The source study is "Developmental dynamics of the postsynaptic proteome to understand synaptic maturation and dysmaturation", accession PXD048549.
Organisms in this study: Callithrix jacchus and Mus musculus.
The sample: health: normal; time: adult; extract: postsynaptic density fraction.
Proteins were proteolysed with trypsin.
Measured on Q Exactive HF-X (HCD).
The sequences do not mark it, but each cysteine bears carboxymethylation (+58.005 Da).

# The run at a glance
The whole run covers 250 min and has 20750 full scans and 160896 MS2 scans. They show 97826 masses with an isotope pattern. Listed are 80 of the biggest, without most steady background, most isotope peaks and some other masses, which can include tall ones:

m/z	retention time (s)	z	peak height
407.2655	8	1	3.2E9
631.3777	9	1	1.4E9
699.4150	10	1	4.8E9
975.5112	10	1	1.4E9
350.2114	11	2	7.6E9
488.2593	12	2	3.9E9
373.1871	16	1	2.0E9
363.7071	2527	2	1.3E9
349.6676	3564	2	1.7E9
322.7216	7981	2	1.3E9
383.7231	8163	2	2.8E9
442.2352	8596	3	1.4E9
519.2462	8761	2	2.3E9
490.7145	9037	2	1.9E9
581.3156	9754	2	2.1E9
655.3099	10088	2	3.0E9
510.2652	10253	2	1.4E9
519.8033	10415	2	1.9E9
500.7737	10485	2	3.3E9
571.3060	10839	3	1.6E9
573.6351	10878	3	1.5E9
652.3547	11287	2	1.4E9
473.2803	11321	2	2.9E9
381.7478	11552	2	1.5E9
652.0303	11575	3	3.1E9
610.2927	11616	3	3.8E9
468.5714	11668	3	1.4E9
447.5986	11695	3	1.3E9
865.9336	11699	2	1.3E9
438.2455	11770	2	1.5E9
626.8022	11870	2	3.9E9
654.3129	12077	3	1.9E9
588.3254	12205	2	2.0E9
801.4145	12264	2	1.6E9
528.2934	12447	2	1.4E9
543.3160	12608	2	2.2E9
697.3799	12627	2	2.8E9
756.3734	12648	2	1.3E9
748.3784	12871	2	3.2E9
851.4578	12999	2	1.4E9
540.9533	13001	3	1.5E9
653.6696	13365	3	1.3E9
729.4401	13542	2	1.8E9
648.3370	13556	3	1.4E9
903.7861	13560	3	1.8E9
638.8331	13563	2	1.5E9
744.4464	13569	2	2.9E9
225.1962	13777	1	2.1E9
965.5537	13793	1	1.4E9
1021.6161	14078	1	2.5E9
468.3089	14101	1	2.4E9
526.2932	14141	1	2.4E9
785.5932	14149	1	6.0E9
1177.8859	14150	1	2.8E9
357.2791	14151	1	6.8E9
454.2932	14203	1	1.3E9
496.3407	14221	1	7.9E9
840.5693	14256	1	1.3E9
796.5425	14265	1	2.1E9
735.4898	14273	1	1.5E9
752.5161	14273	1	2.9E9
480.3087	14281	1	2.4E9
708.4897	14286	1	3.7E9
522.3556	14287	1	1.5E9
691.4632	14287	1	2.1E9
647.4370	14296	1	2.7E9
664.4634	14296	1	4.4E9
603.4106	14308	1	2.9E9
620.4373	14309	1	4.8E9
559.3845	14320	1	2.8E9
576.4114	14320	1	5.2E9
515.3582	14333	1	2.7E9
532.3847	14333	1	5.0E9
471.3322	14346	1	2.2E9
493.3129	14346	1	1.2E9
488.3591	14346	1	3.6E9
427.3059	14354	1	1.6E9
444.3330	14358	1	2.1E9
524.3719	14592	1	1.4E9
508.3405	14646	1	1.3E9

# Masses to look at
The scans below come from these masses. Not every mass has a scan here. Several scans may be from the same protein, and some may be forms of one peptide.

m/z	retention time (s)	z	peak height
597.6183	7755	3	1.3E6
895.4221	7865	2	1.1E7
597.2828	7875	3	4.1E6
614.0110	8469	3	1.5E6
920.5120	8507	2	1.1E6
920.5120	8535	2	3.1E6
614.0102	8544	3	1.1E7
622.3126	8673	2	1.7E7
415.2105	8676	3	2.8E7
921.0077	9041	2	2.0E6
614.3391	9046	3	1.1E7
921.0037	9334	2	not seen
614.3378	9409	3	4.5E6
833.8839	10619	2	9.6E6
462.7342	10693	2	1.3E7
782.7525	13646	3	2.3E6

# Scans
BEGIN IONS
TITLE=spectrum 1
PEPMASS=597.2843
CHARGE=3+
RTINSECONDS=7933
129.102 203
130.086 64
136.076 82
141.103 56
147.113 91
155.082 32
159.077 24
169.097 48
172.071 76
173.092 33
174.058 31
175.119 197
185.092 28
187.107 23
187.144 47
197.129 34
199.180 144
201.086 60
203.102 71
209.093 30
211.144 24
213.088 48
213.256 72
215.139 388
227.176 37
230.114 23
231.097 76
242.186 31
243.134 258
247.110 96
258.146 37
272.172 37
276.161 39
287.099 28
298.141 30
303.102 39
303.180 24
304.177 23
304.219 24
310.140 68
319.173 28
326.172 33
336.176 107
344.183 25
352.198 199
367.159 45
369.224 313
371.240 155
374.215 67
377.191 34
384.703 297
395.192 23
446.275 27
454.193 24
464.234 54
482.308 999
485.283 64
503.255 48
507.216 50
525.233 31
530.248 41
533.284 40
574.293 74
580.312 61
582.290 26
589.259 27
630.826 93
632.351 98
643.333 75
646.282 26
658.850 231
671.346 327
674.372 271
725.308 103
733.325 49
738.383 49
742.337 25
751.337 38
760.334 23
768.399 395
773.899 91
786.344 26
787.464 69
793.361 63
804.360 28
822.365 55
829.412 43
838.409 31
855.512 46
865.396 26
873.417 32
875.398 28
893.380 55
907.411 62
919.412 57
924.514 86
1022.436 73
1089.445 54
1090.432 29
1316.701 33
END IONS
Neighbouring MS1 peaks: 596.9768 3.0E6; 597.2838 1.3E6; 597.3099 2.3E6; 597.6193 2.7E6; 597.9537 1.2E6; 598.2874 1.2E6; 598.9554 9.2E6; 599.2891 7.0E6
Call: EPAPPN[+0.9840]GSAAEPPAEAGAR
Confidence: 95%
Alternative assignments: none in contention
From: Paralemmin-1 (PALM, U3B7V4)
Fragment assignments: {"y1": 175.119, "b2-18": 209.093, "int. SAA": 230.114, "b3": 298.141, "y3": 303.180, "int. PPN[+0.9840]": 310.140, "y7^2": 336.176, "int. PPN[+0.9840]G": 367.159, "y4": 374.215, "y8^2": 384.703, "b4": 395.192, "int. PPN[+0.9840]GS": 454.193, "y5": 503.255, "int. PPN[+0.9840]GSA": 525.233, "y6": 574.293, "b6-18": 589.259, "b7-18": 646.282, "y7": 671.346, "y8": 768.399, "b9-18": 804.360, "b9": 822.365, "b10-18": 875.398, "b11": 1022.436}

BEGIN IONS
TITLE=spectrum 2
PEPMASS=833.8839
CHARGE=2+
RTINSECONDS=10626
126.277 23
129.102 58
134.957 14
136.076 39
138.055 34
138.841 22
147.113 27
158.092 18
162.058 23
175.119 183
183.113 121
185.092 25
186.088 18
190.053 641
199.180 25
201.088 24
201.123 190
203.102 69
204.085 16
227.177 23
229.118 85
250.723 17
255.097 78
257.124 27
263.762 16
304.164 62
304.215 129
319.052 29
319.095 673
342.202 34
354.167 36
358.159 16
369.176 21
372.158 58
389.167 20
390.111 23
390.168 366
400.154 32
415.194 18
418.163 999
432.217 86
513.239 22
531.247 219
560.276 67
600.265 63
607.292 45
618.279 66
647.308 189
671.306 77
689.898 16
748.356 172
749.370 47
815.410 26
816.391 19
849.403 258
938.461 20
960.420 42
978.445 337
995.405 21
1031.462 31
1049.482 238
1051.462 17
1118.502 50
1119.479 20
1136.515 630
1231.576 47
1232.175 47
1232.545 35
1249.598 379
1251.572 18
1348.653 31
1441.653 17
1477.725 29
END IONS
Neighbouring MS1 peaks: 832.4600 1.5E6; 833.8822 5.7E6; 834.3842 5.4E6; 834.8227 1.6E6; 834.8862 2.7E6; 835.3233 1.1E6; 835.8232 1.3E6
Call: [+42.0106]-M[+15.9949]EVLSAETTSQQER
Confidence: 99%
Alternative assignments: none in contention
From: Paralemmin-1 (PALM, U3B7V4)
Fragment assignments: {"y1-17": 158.092, "a1": 162.058, "y1": 175.119, "int. LS-18": 183.113, "int. TT-18": 185.092, "b1": 190.053, "int. AE": 201.088, "int. LS": 201.123, "int. TT": 203.102, "int. EV": 229.118, "b2-64": 255.097, "int. QQ": 257.124, "y2": 304.164, "b2": 319.095, "int. EVL": 342.202, "b3-64": 354.167, "int. SAET": 389.167, "a3": 390.168, "b3-18": 400.154, "y3-17": 415.194, "b3": 418.163, "y3": 432.217, "b4-18": 513.239, "b4": 531.247, "y4": 560.276, "b5-18": 600.265, "b5": 618.279, "y5": 647.308, "b6-18": 671.306, "y6": 748.356, "y7": 849.403, "y8": 978.445, "y9": 1049.482, "y10-18": 1118.502, "y10-17": 1119.479, "y10": 1136.515, "y11": 1249.598}

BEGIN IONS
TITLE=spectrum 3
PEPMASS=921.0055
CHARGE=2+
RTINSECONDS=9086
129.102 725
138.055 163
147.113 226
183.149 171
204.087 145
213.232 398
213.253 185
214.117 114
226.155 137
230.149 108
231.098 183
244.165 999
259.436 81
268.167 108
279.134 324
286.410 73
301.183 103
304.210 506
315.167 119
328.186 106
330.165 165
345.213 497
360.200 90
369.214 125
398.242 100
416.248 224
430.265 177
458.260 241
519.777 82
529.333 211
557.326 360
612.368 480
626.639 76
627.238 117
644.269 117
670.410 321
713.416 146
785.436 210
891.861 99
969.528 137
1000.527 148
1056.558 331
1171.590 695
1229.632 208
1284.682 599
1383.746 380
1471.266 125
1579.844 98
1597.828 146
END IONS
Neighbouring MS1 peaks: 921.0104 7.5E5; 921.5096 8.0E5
Call: KTEVVIN[+0.9840]SQQTPVATPK
Confidence: 99%
Alternative assignments: none in contention
From: Paralemmin-1 (PALM, U3B7V4)
Fragment assignments: {"y1-18": 129.102, "y1": 147.113, "y2-18": 226.155, "b2": 230.149, "int. TE": 231.098, "y2": 244.165, "int. PVA": 268.167, "y3-17": 328.186, "int. TEV": 330.165, "y3": 345.213, "int. TPVA": 369.214, "y4-18": 398.242, "y4": 416.248, "a4": 430.265, "b4": 458.260, "y10-18^2": 519.777, "a5": 529.333, "b5": 557.326, "y6": 612.368, "b6": 670.410, "y7": 713.416, "b7": 785.436, "y9": 969.528, "b9": 1000.527, "y10": 1056.558, "y11": 1171.590, "b11": 1229.632, "y12": 1284.682, "y13": 1383.746, "b15": 1597.828}

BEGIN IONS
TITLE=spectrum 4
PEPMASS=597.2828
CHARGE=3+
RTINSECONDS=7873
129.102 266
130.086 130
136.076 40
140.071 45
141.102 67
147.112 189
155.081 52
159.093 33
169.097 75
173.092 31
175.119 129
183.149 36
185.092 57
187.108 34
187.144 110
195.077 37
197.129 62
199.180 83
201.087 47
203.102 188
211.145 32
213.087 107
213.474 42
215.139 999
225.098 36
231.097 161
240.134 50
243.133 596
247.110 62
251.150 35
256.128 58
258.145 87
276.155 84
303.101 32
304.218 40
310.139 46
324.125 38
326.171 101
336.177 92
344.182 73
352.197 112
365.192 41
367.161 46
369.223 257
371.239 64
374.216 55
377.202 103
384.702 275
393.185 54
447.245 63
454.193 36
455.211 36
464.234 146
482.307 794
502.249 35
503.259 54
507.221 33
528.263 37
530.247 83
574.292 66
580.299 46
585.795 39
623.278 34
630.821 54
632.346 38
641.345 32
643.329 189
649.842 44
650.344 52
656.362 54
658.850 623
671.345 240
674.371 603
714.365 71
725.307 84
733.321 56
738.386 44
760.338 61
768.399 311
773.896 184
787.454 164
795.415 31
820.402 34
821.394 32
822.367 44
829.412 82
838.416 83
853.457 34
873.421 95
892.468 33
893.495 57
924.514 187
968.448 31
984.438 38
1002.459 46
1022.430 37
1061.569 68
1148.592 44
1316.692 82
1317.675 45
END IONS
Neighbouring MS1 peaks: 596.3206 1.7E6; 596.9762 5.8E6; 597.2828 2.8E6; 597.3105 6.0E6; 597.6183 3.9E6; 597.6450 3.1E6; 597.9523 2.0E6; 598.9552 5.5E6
The same precursor as scan 1. The peaks in common include scan 1's y1, y4, y5, y6, y7, y7^2, y8 and y8^2.
Call: EPAPPN[+0.9840]GSAAEPPAEAGAR
Confidence: 85%
Alternative assignments: none in contention
From: Paralemmin-1 (PALM, U3B7V4)
Fragment assignments: {"y1": 175.119, "y7^2": 336.177, "y4": 374.216, "y8^2": 384.702, "y5": 503.259, "y6": 574.292, "y7": 671.345, "b8-18": 733.321, "y8": 768.399, "b9": 822.367}

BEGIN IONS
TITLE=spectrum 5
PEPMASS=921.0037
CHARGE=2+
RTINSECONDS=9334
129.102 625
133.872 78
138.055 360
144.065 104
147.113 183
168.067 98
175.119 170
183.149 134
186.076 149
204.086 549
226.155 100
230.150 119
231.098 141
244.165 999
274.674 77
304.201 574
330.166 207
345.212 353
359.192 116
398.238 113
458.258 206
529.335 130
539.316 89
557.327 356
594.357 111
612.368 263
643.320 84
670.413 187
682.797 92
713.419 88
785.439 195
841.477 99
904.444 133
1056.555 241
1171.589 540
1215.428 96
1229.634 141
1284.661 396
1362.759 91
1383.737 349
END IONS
The same precursor as scan 3, but 4 min later. Shared peaks include that scan's y2, y3, y6, y7, y10, y11, y12 and y13.
Call: KTEVVIN[+0.9840]SQQTPVATPK
Confidence: 99%
Alternative assignments: none in contention
From: Paralemmin-1 (PALM, U3B7V4)
Fragment assignments: {"y1-18": 129.102, "y1": 147.113, "y2-18": 226.155, "b2": 230.150, "int. TE": 231.098, "y2": 244.165, "int. TEV": 330.166, "y3": 345.212, "b3": 359.192, "y4-18": 398.238, "b4": 458.258, "a5": 529.335, "b5-18": 539.316, "b5": 557.327, "y6-18": 594.357, "y6": 612.368, "b6": 670.413, "y7": 713.419, "b7": 785.439, "y8": 841.477, "y10": 1056.555, "y11": 1171.589, "b11": 1229.634, "y12": 1284.661, "y13": 1383.737}

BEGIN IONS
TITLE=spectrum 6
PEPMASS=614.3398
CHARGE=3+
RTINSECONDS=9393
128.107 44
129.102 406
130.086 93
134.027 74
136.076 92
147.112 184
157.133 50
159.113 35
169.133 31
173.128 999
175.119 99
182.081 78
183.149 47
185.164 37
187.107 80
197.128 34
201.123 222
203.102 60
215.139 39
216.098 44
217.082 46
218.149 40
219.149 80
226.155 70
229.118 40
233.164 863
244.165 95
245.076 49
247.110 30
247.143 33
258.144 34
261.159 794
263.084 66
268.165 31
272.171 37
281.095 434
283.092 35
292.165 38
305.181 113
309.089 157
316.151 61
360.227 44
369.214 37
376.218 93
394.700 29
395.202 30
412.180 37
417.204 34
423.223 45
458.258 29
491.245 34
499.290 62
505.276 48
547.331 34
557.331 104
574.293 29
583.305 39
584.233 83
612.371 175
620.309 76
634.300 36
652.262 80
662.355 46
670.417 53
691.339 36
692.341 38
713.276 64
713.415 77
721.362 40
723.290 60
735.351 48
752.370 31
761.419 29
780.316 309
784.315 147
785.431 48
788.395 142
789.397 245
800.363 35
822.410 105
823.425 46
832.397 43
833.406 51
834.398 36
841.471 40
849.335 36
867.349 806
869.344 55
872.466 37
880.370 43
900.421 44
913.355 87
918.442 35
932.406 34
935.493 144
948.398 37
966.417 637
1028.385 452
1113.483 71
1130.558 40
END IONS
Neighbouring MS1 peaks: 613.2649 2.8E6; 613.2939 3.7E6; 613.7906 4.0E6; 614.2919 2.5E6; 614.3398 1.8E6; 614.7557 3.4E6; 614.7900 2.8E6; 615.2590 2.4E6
The same neutral mass as scan 3, at another charge, but 5 min later. Shared peaks include that scan's b4, b5, b6, b7, y1, y2, y6 and y7.
Call: KTEVVIN[+0.9840]SQQTPVATPK
Confidence: 85%
Alternative assignments: none in contention
From: Paralemmin-1 (PALM, U3B7V4)
Fragment assignments: {"y1-18": 129.102, "y1-17": 130.086, "y1": 147.112, "y2-18": 226.155, "y2": 244.165, "b4": 458.258, "b5": 557.331, "y6": 612.371, "b6": 670.417, "y7": 713.415, "b7": 785.431, "y8": 841.471, "b8": 872.466}

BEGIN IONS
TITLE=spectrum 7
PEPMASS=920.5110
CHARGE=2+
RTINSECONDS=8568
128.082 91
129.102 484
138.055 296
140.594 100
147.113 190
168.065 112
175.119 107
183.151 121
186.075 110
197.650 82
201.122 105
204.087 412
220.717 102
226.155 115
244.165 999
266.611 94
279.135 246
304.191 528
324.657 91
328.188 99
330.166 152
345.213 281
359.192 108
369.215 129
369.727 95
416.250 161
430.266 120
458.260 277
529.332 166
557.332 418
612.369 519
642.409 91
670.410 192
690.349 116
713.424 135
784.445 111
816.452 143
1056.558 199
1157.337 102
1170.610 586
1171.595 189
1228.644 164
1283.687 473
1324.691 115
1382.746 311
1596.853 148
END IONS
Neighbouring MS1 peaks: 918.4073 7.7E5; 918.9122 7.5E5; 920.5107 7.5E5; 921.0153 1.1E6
Against scan 5, this peptide measures about 0.99 Da lighter. The peaks in common include that scan's b5, b6, y1, y2, y3, y6, y7 and y10. Shifted by that mass: that scan's b7 to 784.445, b11 to 1228.644, y11 to 1170.610, y12 to 1283.687, y13 to 1382.746.
Call: KTEVVINSQQTPVATPK
Confidence: 99%
Alternative assignments: none in contention
From: Paralemmin-1 (PALM, U3B7V4)
Fragment assignments: {"y1-18": 129.102, "y1": 147.113, "y2-18": 226.155, "y2": 244.165, "y3-17": 328.188, "int. TEV": 330.166, "y3": 345.213, "b3": 359.192, "y4": 416.250, "a4": 430.266, "b4": 458.260, "a5": 529.332, "b5": 557.332, "y6": 612.369, "b6": 670.410, "y7": 713.424, "b7": 784.445, "y10": 1056.558, "y11": 1170.610, "b11": 1228.644, "y12": 1283.687, "y13": 1382.746, "b15": 1596.853}

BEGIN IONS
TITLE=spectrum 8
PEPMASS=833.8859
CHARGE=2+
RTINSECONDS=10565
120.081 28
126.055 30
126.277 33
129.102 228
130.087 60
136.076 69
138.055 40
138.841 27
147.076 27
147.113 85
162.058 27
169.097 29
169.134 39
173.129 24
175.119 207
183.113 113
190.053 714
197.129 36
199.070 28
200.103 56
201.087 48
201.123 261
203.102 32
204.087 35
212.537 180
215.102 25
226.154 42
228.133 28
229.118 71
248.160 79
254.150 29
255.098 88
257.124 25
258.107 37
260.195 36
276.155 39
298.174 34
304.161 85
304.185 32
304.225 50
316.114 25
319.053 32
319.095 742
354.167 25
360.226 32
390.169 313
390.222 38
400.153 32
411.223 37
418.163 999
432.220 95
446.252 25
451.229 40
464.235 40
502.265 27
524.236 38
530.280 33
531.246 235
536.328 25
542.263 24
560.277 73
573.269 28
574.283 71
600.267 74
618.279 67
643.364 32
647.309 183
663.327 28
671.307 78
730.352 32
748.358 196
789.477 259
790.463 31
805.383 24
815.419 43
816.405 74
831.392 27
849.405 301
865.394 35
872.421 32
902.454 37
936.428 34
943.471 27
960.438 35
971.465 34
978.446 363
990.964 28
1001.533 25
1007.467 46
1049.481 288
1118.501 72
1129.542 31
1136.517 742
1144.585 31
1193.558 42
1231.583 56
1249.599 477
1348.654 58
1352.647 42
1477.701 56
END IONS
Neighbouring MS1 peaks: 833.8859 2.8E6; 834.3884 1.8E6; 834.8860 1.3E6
The same precursor as scan 2. Shared peaks include scan 2's y4, y5, y6, y7, y8, y9, y10 and y11.
Call: [+42.0106]-M[+15.9949]EVLSAETTSQQER
Confidence: 99%
Alternative assignments: none in contention
From: Paralemmin-1 (PALM, U3B7V4)
Fragment assignments: {"a1": 162.058, "int. LS-28": 173.129, "y1": 175.119, "int. LS-18": 183.113, "b1": 190.053, "int. AE": 201.087, "int. LS": 201.123, "int. TT": 203.102, "int. EV": 229.118, "b2-64": 255.098, "int. QQ": 257.124, "int. QE": 258.107, "y2": 304.161, "b2": 319.095, "b3-64": 354.167, "a3": 390.169, "b3-18": 400.153, "b3": 418.163, "y3": 432.220, "b4": 531.246, "y4-18": 542.263, "y4": 560.277, "b5-18": 600.267, "b5": 618.279, "y5": 647.309, "b6-18": 671.307, "y6-18": 730.352, "y6": 748.358, "y7-18": 831.392, "y7": 849.405, "y8-18": 960.438, "y8": 978.446, "y9": 1049.481, "y10-18": 1118.501, "y10": 1136.517, "y11-18": 1231.583, "y11": 1249.599, "y13": 1477.701}

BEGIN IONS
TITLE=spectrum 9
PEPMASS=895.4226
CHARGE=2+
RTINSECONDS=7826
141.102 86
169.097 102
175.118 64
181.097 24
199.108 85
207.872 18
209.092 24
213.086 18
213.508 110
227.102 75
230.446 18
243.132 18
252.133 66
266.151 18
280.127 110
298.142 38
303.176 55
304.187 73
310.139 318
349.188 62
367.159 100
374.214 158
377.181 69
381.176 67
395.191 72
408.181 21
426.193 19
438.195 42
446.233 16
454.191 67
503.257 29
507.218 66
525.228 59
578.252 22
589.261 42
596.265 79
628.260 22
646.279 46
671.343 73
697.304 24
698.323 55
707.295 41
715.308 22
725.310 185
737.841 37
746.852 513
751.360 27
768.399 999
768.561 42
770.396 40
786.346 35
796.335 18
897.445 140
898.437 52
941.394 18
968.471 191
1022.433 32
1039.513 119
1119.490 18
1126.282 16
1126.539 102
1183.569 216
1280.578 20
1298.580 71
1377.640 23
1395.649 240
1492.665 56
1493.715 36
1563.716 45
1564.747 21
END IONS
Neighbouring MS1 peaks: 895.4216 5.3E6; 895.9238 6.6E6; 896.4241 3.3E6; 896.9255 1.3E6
Same neutral mass as scan 1, at another charge, but 2 min earlier. Recurring here: scan 1's b4, b11, y1, y3, y4, y5, y7 and y8.
Call: EPAPPN[+0.9840]GSAAEPPAEAGAR
Confidence: 99%
Alternative assignments: none in contention
From: Paralemmin-1 (PALM, U3B7V4)
Fragment assignments: {"int. PA-28": 141.102, "int. PA": 169.097, "y1": 175.118, "a2": 199.108, "b2-18": 209.092, "int. PN[+0.9840]": 213.086, "b2": 227.102, "int. PAP": 266.151, "b3-18": 280.127, "b3": 298.142, "y3": 303.176, "int. PPN[+0.9840]": 310.139, "int. PPN[+0.9840]G": 367.159, "y4": 374.214, "b4-18": 377.181, "int. APPN[+0.9840]": 381.176, "b4": 395.191, "int. PPN[+0.9840]GS": 454.191, "y5": 503.257, "int. PPN[+0.9840]GSA": 525.228, "b6-18": 589.261, "b7-18": 646.279, "y7": 671.343, "y15^2": 698.323, "y16-18^2": 737.841, "y16^2": 746.852, "y8-17": 751.360, "y8": 768.399, "y9": 897.445, "y10": 968.471, "b11": 1022.433, "y11": 1039.513, "b12": 1119.490, "y12": 1126.539, "y13": 1183.569, "y14-18": 1280.578, "y14": 1298.580, "y15-18": 1377.640, "y15": 1395.649, "y17": 1563.716}

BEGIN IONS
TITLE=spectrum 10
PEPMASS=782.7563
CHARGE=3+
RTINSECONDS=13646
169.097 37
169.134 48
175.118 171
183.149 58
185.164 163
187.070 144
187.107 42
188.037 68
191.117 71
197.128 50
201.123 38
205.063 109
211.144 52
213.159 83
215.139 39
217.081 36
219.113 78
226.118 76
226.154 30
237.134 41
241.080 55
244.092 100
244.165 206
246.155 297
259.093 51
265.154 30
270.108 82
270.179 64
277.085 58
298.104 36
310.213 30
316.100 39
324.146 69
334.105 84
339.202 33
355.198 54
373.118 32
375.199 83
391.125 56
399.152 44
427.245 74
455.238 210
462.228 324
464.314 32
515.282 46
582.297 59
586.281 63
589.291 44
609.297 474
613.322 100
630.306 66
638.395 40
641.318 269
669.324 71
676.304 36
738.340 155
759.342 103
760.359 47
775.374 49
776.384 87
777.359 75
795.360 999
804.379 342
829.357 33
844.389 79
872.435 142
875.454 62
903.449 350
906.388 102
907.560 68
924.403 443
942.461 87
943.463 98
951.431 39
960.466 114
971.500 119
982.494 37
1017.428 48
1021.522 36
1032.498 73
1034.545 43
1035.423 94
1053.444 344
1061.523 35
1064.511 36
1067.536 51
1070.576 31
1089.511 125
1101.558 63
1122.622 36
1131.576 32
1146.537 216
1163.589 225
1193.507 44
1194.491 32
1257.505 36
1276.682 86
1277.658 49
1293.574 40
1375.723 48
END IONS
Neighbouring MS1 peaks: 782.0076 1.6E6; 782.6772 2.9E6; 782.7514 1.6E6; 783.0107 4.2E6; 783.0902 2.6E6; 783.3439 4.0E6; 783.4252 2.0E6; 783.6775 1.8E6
Call: VLGLQDTITAELVVIEDAAEPK + a sodium ion in place of a proton (+21.982 Da) (site open)
Confidence: 90%
Alternative assignments: none in contention
From: Paralemmin-1 (PALM, U3B7V4)
Fragment assignments: {"a2": 185.164, "y3^2": 187.107, "b2": 213.159, "y2-18": 226.154, "y2": 244.165, "b3": 270.179, "y3-18": 355.198, "y5": 515.282, "y6": 630.306, "y7": 759.342, "y8": 872.435, "y9": 971.500, "y18^2": 982.494, "b10": 1034.545, "y20^2": 1067.536, "y10": 1070.576, "b11": 1163.589, "b12": 1276.682, "b13": 1375.723}

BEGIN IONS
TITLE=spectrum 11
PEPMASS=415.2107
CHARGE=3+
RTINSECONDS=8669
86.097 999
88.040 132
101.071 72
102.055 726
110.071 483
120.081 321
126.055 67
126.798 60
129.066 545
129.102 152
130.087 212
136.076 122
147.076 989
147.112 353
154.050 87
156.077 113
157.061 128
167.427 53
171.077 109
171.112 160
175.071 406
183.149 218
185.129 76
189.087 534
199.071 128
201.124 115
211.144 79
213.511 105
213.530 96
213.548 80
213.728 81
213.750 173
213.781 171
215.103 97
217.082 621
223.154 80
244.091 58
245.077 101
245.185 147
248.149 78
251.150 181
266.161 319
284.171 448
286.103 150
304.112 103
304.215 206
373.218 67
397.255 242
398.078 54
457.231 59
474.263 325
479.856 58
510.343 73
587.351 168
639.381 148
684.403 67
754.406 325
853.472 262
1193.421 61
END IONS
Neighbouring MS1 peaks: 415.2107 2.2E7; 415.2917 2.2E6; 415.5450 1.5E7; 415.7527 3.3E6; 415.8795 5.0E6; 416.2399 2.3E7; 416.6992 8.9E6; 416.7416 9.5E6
Call: SSSEVDELIHK
Confidence: 99%
Alternative assignments: none in contention
From: Paralemmin-1 (PALM, U3B7V4)
Fragment assignments: {"imm. L/I": 86.097, "imm. D": 88.040, "imm. E": 102.055, "imm. H": 110.071, "y1-18": 129.102, "y1-17": 130.087, "a2": 147.076, "y1": 147.112, "b2-18": 157.061, "b2": 175.071, "int. SE-28": 189.087, "int. SE-18": 199.071, "int. VD": 215.103, "int. SE": 217.082, "int. IH-28": 223.154, "b3-18": 244.091, "int. DE": 245.077, "int. IH": 251.150, "y2-18": 266.161, "y2": 284.171, "int. SSE-18": 286.103, "int. SSE": 304.112, "y3": 397.255, "int. VDEL": 457.231, "y4": 510.343, "y5": 639.381, "y6": 754.406, "y7": 853.472}

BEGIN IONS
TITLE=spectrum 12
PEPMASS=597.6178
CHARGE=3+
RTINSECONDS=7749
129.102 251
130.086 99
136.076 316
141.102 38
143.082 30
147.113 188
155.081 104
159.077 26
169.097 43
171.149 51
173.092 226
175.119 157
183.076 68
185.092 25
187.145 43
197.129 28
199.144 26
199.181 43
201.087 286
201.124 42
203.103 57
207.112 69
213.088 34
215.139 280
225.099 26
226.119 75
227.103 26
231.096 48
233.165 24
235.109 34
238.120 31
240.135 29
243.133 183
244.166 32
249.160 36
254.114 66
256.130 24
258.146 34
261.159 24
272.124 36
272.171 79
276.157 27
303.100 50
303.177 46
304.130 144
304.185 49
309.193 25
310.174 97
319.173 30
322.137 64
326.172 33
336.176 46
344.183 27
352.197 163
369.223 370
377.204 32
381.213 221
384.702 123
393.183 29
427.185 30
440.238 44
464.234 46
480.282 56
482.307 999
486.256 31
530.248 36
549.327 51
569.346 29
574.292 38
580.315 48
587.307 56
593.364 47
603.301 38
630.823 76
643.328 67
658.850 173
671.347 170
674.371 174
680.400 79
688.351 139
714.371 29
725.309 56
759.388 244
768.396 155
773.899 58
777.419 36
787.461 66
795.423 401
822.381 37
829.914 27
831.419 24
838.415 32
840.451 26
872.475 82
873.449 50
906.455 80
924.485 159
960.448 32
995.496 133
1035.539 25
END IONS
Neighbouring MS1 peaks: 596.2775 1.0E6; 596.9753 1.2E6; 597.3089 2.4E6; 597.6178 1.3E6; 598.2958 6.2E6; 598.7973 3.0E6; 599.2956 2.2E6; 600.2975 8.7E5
Call: EPAPPN[+0.9840]GSAAEPPAEAGAR via the M+1 peak
Confidence: 50%
Alternative assignments: none in contention
From: Paralemmin-1 (PALM, U3B7V4), if the peptide is right
Fragment assignments: {"y1": 175.119, "b2": 227.103, "y3": 303.177, "y7^2": 336.176, "y8^2": 384.702, "y6": 574.292, "y7": 671.347, "y8": 768.396, "y18-17^2": 822.381}

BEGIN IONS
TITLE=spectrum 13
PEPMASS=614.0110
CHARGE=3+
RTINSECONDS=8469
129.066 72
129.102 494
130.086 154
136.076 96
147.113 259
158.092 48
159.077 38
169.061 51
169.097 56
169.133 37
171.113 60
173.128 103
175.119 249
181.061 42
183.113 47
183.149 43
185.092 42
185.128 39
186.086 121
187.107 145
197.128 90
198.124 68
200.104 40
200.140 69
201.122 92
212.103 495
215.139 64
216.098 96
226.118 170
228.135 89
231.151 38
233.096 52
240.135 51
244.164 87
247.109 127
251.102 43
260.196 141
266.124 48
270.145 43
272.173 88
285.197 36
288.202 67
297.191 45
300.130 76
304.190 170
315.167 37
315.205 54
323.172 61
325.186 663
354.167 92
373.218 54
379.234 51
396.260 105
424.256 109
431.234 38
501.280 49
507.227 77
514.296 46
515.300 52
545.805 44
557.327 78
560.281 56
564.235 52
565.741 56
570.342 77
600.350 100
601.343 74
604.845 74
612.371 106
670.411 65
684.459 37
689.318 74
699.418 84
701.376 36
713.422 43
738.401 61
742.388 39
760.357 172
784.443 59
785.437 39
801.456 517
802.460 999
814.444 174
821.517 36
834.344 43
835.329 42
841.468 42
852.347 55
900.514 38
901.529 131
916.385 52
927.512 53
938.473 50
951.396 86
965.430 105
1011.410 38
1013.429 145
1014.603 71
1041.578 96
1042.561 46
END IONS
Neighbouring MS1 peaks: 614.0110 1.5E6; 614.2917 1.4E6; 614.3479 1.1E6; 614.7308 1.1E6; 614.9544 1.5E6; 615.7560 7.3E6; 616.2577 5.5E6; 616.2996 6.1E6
Same neutral mass as scan 7, at another charge, but 2 min earlier. Shared peaks include scan 7's b5, b6, b7, y1, y2, y6 and y7.
Call: KTEVVINSQQTPVATPK
Confidence: 90%
Alternative assignments: none in contention
From: Paralemmin-1 (PALM, U3B7V4)
Fragment assignments: {"y1-18": 129.102, "y1-17": 130.086, "y1": 147.113, "y2": 244.164, "b5": 557.327, "y6": 612.371, "b6": 670.411, "y7": 713.422, "b7": 784.443, "y8": 841.468}

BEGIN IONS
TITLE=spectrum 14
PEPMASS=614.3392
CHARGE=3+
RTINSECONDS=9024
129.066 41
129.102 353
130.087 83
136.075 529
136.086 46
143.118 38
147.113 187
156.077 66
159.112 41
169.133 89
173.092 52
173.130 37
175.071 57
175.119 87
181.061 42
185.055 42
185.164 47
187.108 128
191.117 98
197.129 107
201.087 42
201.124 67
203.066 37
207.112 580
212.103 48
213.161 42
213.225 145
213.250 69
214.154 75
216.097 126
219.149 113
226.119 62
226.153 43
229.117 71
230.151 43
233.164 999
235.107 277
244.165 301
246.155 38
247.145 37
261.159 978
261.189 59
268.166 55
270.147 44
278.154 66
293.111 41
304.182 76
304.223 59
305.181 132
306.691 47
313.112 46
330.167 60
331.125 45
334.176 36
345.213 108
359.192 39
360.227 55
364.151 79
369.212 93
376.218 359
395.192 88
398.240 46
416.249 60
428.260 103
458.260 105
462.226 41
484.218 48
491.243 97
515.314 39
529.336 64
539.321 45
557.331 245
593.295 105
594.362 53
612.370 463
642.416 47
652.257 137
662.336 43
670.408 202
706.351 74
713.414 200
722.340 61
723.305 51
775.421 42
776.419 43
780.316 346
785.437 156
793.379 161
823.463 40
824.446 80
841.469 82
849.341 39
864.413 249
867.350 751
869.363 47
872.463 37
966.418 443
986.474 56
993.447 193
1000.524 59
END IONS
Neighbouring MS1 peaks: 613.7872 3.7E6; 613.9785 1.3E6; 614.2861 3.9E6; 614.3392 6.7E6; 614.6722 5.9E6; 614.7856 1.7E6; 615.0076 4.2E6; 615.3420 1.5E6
The same neutral mass as scan 3, at another charge. Shared peaks include that scan's b7, b9, y1, y2, y3, y4, y6 and y7.
Call: KTEVVIN[+0.9840]SQQTPVATPK
Confidence: 99%
Alternative assignments: none in contention
From: Paralemmin-1 (PALM, U3B7V4)
Fragment assignments: {"y1-18": 129.102, "y1-17": 130.087, "y1": 147.113, "y2-18": 226.153, "b2": 230.151, "y2": 244.165, "int. PVA": 268.166, "y6^2": 306.691, "int. N[+0.9840]SQ-18": 313.112, "int. TEV": 330.167, "int. N[+0.9840]SQ": 331.125, "y3": 345.213, "b3": 359.192, "int. TPVA": 369.212, "y4-18": 398.240, "y4": 416.249, "b4": 458.260, "y5": 515.314, "a5": 529.336, "b5-18": 539.321, "b5": 557.331, "y6-18": 594.362, "y6": 612.370, "a6": 642.416, "b6": 670.408, "y7": 713.414, "b7": 785.437, "y8-18": 823.463, "y8-17": 824.446, "y8": 841.469, "b8": 872.463, "b9": 1000.524}

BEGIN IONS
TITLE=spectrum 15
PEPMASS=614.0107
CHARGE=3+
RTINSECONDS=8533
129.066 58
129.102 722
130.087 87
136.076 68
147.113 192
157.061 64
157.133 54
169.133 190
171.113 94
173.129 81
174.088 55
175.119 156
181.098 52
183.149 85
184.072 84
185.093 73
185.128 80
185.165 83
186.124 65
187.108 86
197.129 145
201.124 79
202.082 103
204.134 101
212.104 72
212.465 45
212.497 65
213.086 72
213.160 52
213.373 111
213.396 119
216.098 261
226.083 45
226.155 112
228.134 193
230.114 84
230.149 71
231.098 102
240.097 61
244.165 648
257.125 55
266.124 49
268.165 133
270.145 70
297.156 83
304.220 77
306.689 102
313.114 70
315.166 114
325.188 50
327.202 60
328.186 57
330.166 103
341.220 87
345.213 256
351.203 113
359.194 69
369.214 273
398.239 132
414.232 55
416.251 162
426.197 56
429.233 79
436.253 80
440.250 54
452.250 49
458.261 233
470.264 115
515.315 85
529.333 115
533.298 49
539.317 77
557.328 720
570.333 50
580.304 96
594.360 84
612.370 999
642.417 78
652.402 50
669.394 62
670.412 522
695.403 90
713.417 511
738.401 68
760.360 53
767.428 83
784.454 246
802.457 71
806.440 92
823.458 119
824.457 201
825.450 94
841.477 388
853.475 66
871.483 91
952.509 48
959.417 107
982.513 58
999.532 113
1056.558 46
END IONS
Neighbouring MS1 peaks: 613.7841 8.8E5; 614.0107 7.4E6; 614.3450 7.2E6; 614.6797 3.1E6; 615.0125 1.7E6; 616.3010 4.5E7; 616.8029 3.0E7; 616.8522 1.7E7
The same precursor as scan 13. Recurring here: that scan's b5, b6, b7, y1, y2, y6, y7 and y8.
Call: KTEVVINSQQTPVATPK
Confidence: 99%
Alternative assignments: none in contention
From: Paralemmin-1 (PALM, U3B7V4)
Fragment assignments: {"y1-18": 129.102, "y1-17": 130.087, "y1": 147.113, "int. PV-28": 169.133, "int. VA": 171.113, "int. NS-28": 174.088, "int. NS-18": 184.072, "int. VI-28": 185.165, "int. PV": 197.129, "int. NS": 202.082, "int. QT-18": 212.104, "int. TE-18": 213.086, "int. VI": 213.160, "int. SQ": 216.098, "y2-18": 226.155, "int. IN": 228.134, "int. QT": 230.114, "b2": 230.149, "int. TE": 231.098, "y2": 244.165, "int. QQ": 257.125, "int. PVA": 268.165, "int. ATP": 270.145, "int. INS-18": 297.156, "y6^2": 306.689, "int. INS": 315.166, "y3-18": 327.202, "y3-17": 328.186, "int. TEV": 330.166, "y3": 345.213, "b3": 359.194, "int. TPVA": 369.214, "y4-18": 398.239, "int. VINS": 414.232, "y4": 416.251, "int. TEVV": 429.233, "b8^2": 436.253, "b4-18": 440.250, "b4": 458.261, "y5": 515.315, "a5": 529.333, "b5-18": 539.317, "b5": 557.328, "y6-18": 594.360, "y6": 612.370, "a6": 642.417, "b6-18": 652.402, "b6": 670.412, "y7-18": 695.403, "y7": 713.417, "b7-17": 767.428, "b7": 784.454, "y8-18": 823.458, "y8-17": 824.457, "y8": 841.477, "b8-18": 853.475, "b8": 871.483, "y9-17": 952.509, "b9-17": 982.513, "y10": 1056.558}

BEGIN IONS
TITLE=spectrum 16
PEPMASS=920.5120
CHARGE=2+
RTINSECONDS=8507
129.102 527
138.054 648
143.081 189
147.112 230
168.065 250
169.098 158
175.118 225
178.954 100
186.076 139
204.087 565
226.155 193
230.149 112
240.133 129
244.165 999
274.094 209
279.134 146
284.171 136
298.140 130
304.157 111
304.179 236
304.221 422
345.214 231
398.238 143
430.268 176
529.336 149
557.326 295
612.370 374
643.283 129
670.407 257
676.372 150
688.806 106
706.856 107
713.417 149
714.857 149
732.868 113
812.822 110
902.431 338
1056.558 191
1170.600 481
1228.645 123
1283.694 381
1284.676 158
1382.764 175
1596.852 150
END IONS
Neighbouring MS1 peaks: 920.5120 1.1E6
Same neutral mass as scan 15, in a different charge state and at about the same time. Recurring here: scan 15's b5, b6, y1, y2, y3, y6, y7 and y10.
Call: KTEVVINSQQTPVATPK
Confidence: 99%
Alternative assignments: none in contention
From: Paralemmin-1 (PALM, U3B7V4)
Fragment assignments: {"y1-18": 129.102, "y1": 147.112, "y2-18": 226.155, "b2": 230.149, "y2": 244.165, "y3": 345.214, "y4-18": 398.238, "a5": 529.336, "b5": 557.326, "y6": 612.370, "b6": 670.407, "y7": 713.417, "y10": 1056.558, "y11": 1170.600, "b11": 1228.645, "y12": 1283.694, "y13": 1382.764, "b15": 1596.852}

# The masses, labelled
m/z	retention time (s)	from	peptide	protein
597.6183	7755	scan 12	EPAPPN[+0.9840]GSAAEPPAEAGAR via the M+1 peak (uncertain)	PALM, if the peptide is right
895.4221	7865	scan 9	EPAPPN[+0.9840]GSAAEPPAEAGAR	PALM
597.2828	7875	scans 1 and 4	EPAPPN[+0.9840]GSAAEPPAEAGAR	PALM
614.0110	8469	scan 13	KTEVVINSQQTPVATPK	PALM
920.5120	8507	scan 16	KTEVVINSQQTPVATPK	PALM
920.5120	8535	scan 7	KTEVVINSQQTPVATPK	PALM
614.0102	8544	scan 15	KTEVVINSQQTPVATPK	PALM
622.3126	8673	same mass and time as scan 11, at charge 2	SSSEVDELIHK	PALM
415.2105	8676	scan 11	SSSEVDELIHK	PALM
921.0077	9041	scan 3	KTEVVIN[+0.9840]SQQTPVATPK	PALM
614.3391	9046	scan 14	KTEVVIN[+0.9840]SQQTPVATPK	PALM
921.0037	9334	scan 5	KTEVVIN[+0.9840]SQQTPVATPK	PALM
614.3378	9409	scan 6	KTEVVIN[+0.9840]SQQTPVATPK	PALM
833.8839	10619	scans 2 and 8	[+42.0106]-M[+15.9949]EVLSAETTSQQER	PALM
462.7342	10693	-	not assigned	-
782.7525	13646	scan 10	VLGLQDTITAELVVIEDAAEPK + a sodium ion in place of a proton (+21.982 Da) (site open)	PALM

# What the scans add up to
- Scans 1, 2, 3, 4, 5, 6, 7, 8, 9, 10, 11, 13, 14, 15 and 16: 5 peptides of Paralemmin-1 (PALM, U3B7V4). These scans cover residues 1-14, 123-139, 220-230 and 309-349 of its 379 residues. Scan 12 may belong here too.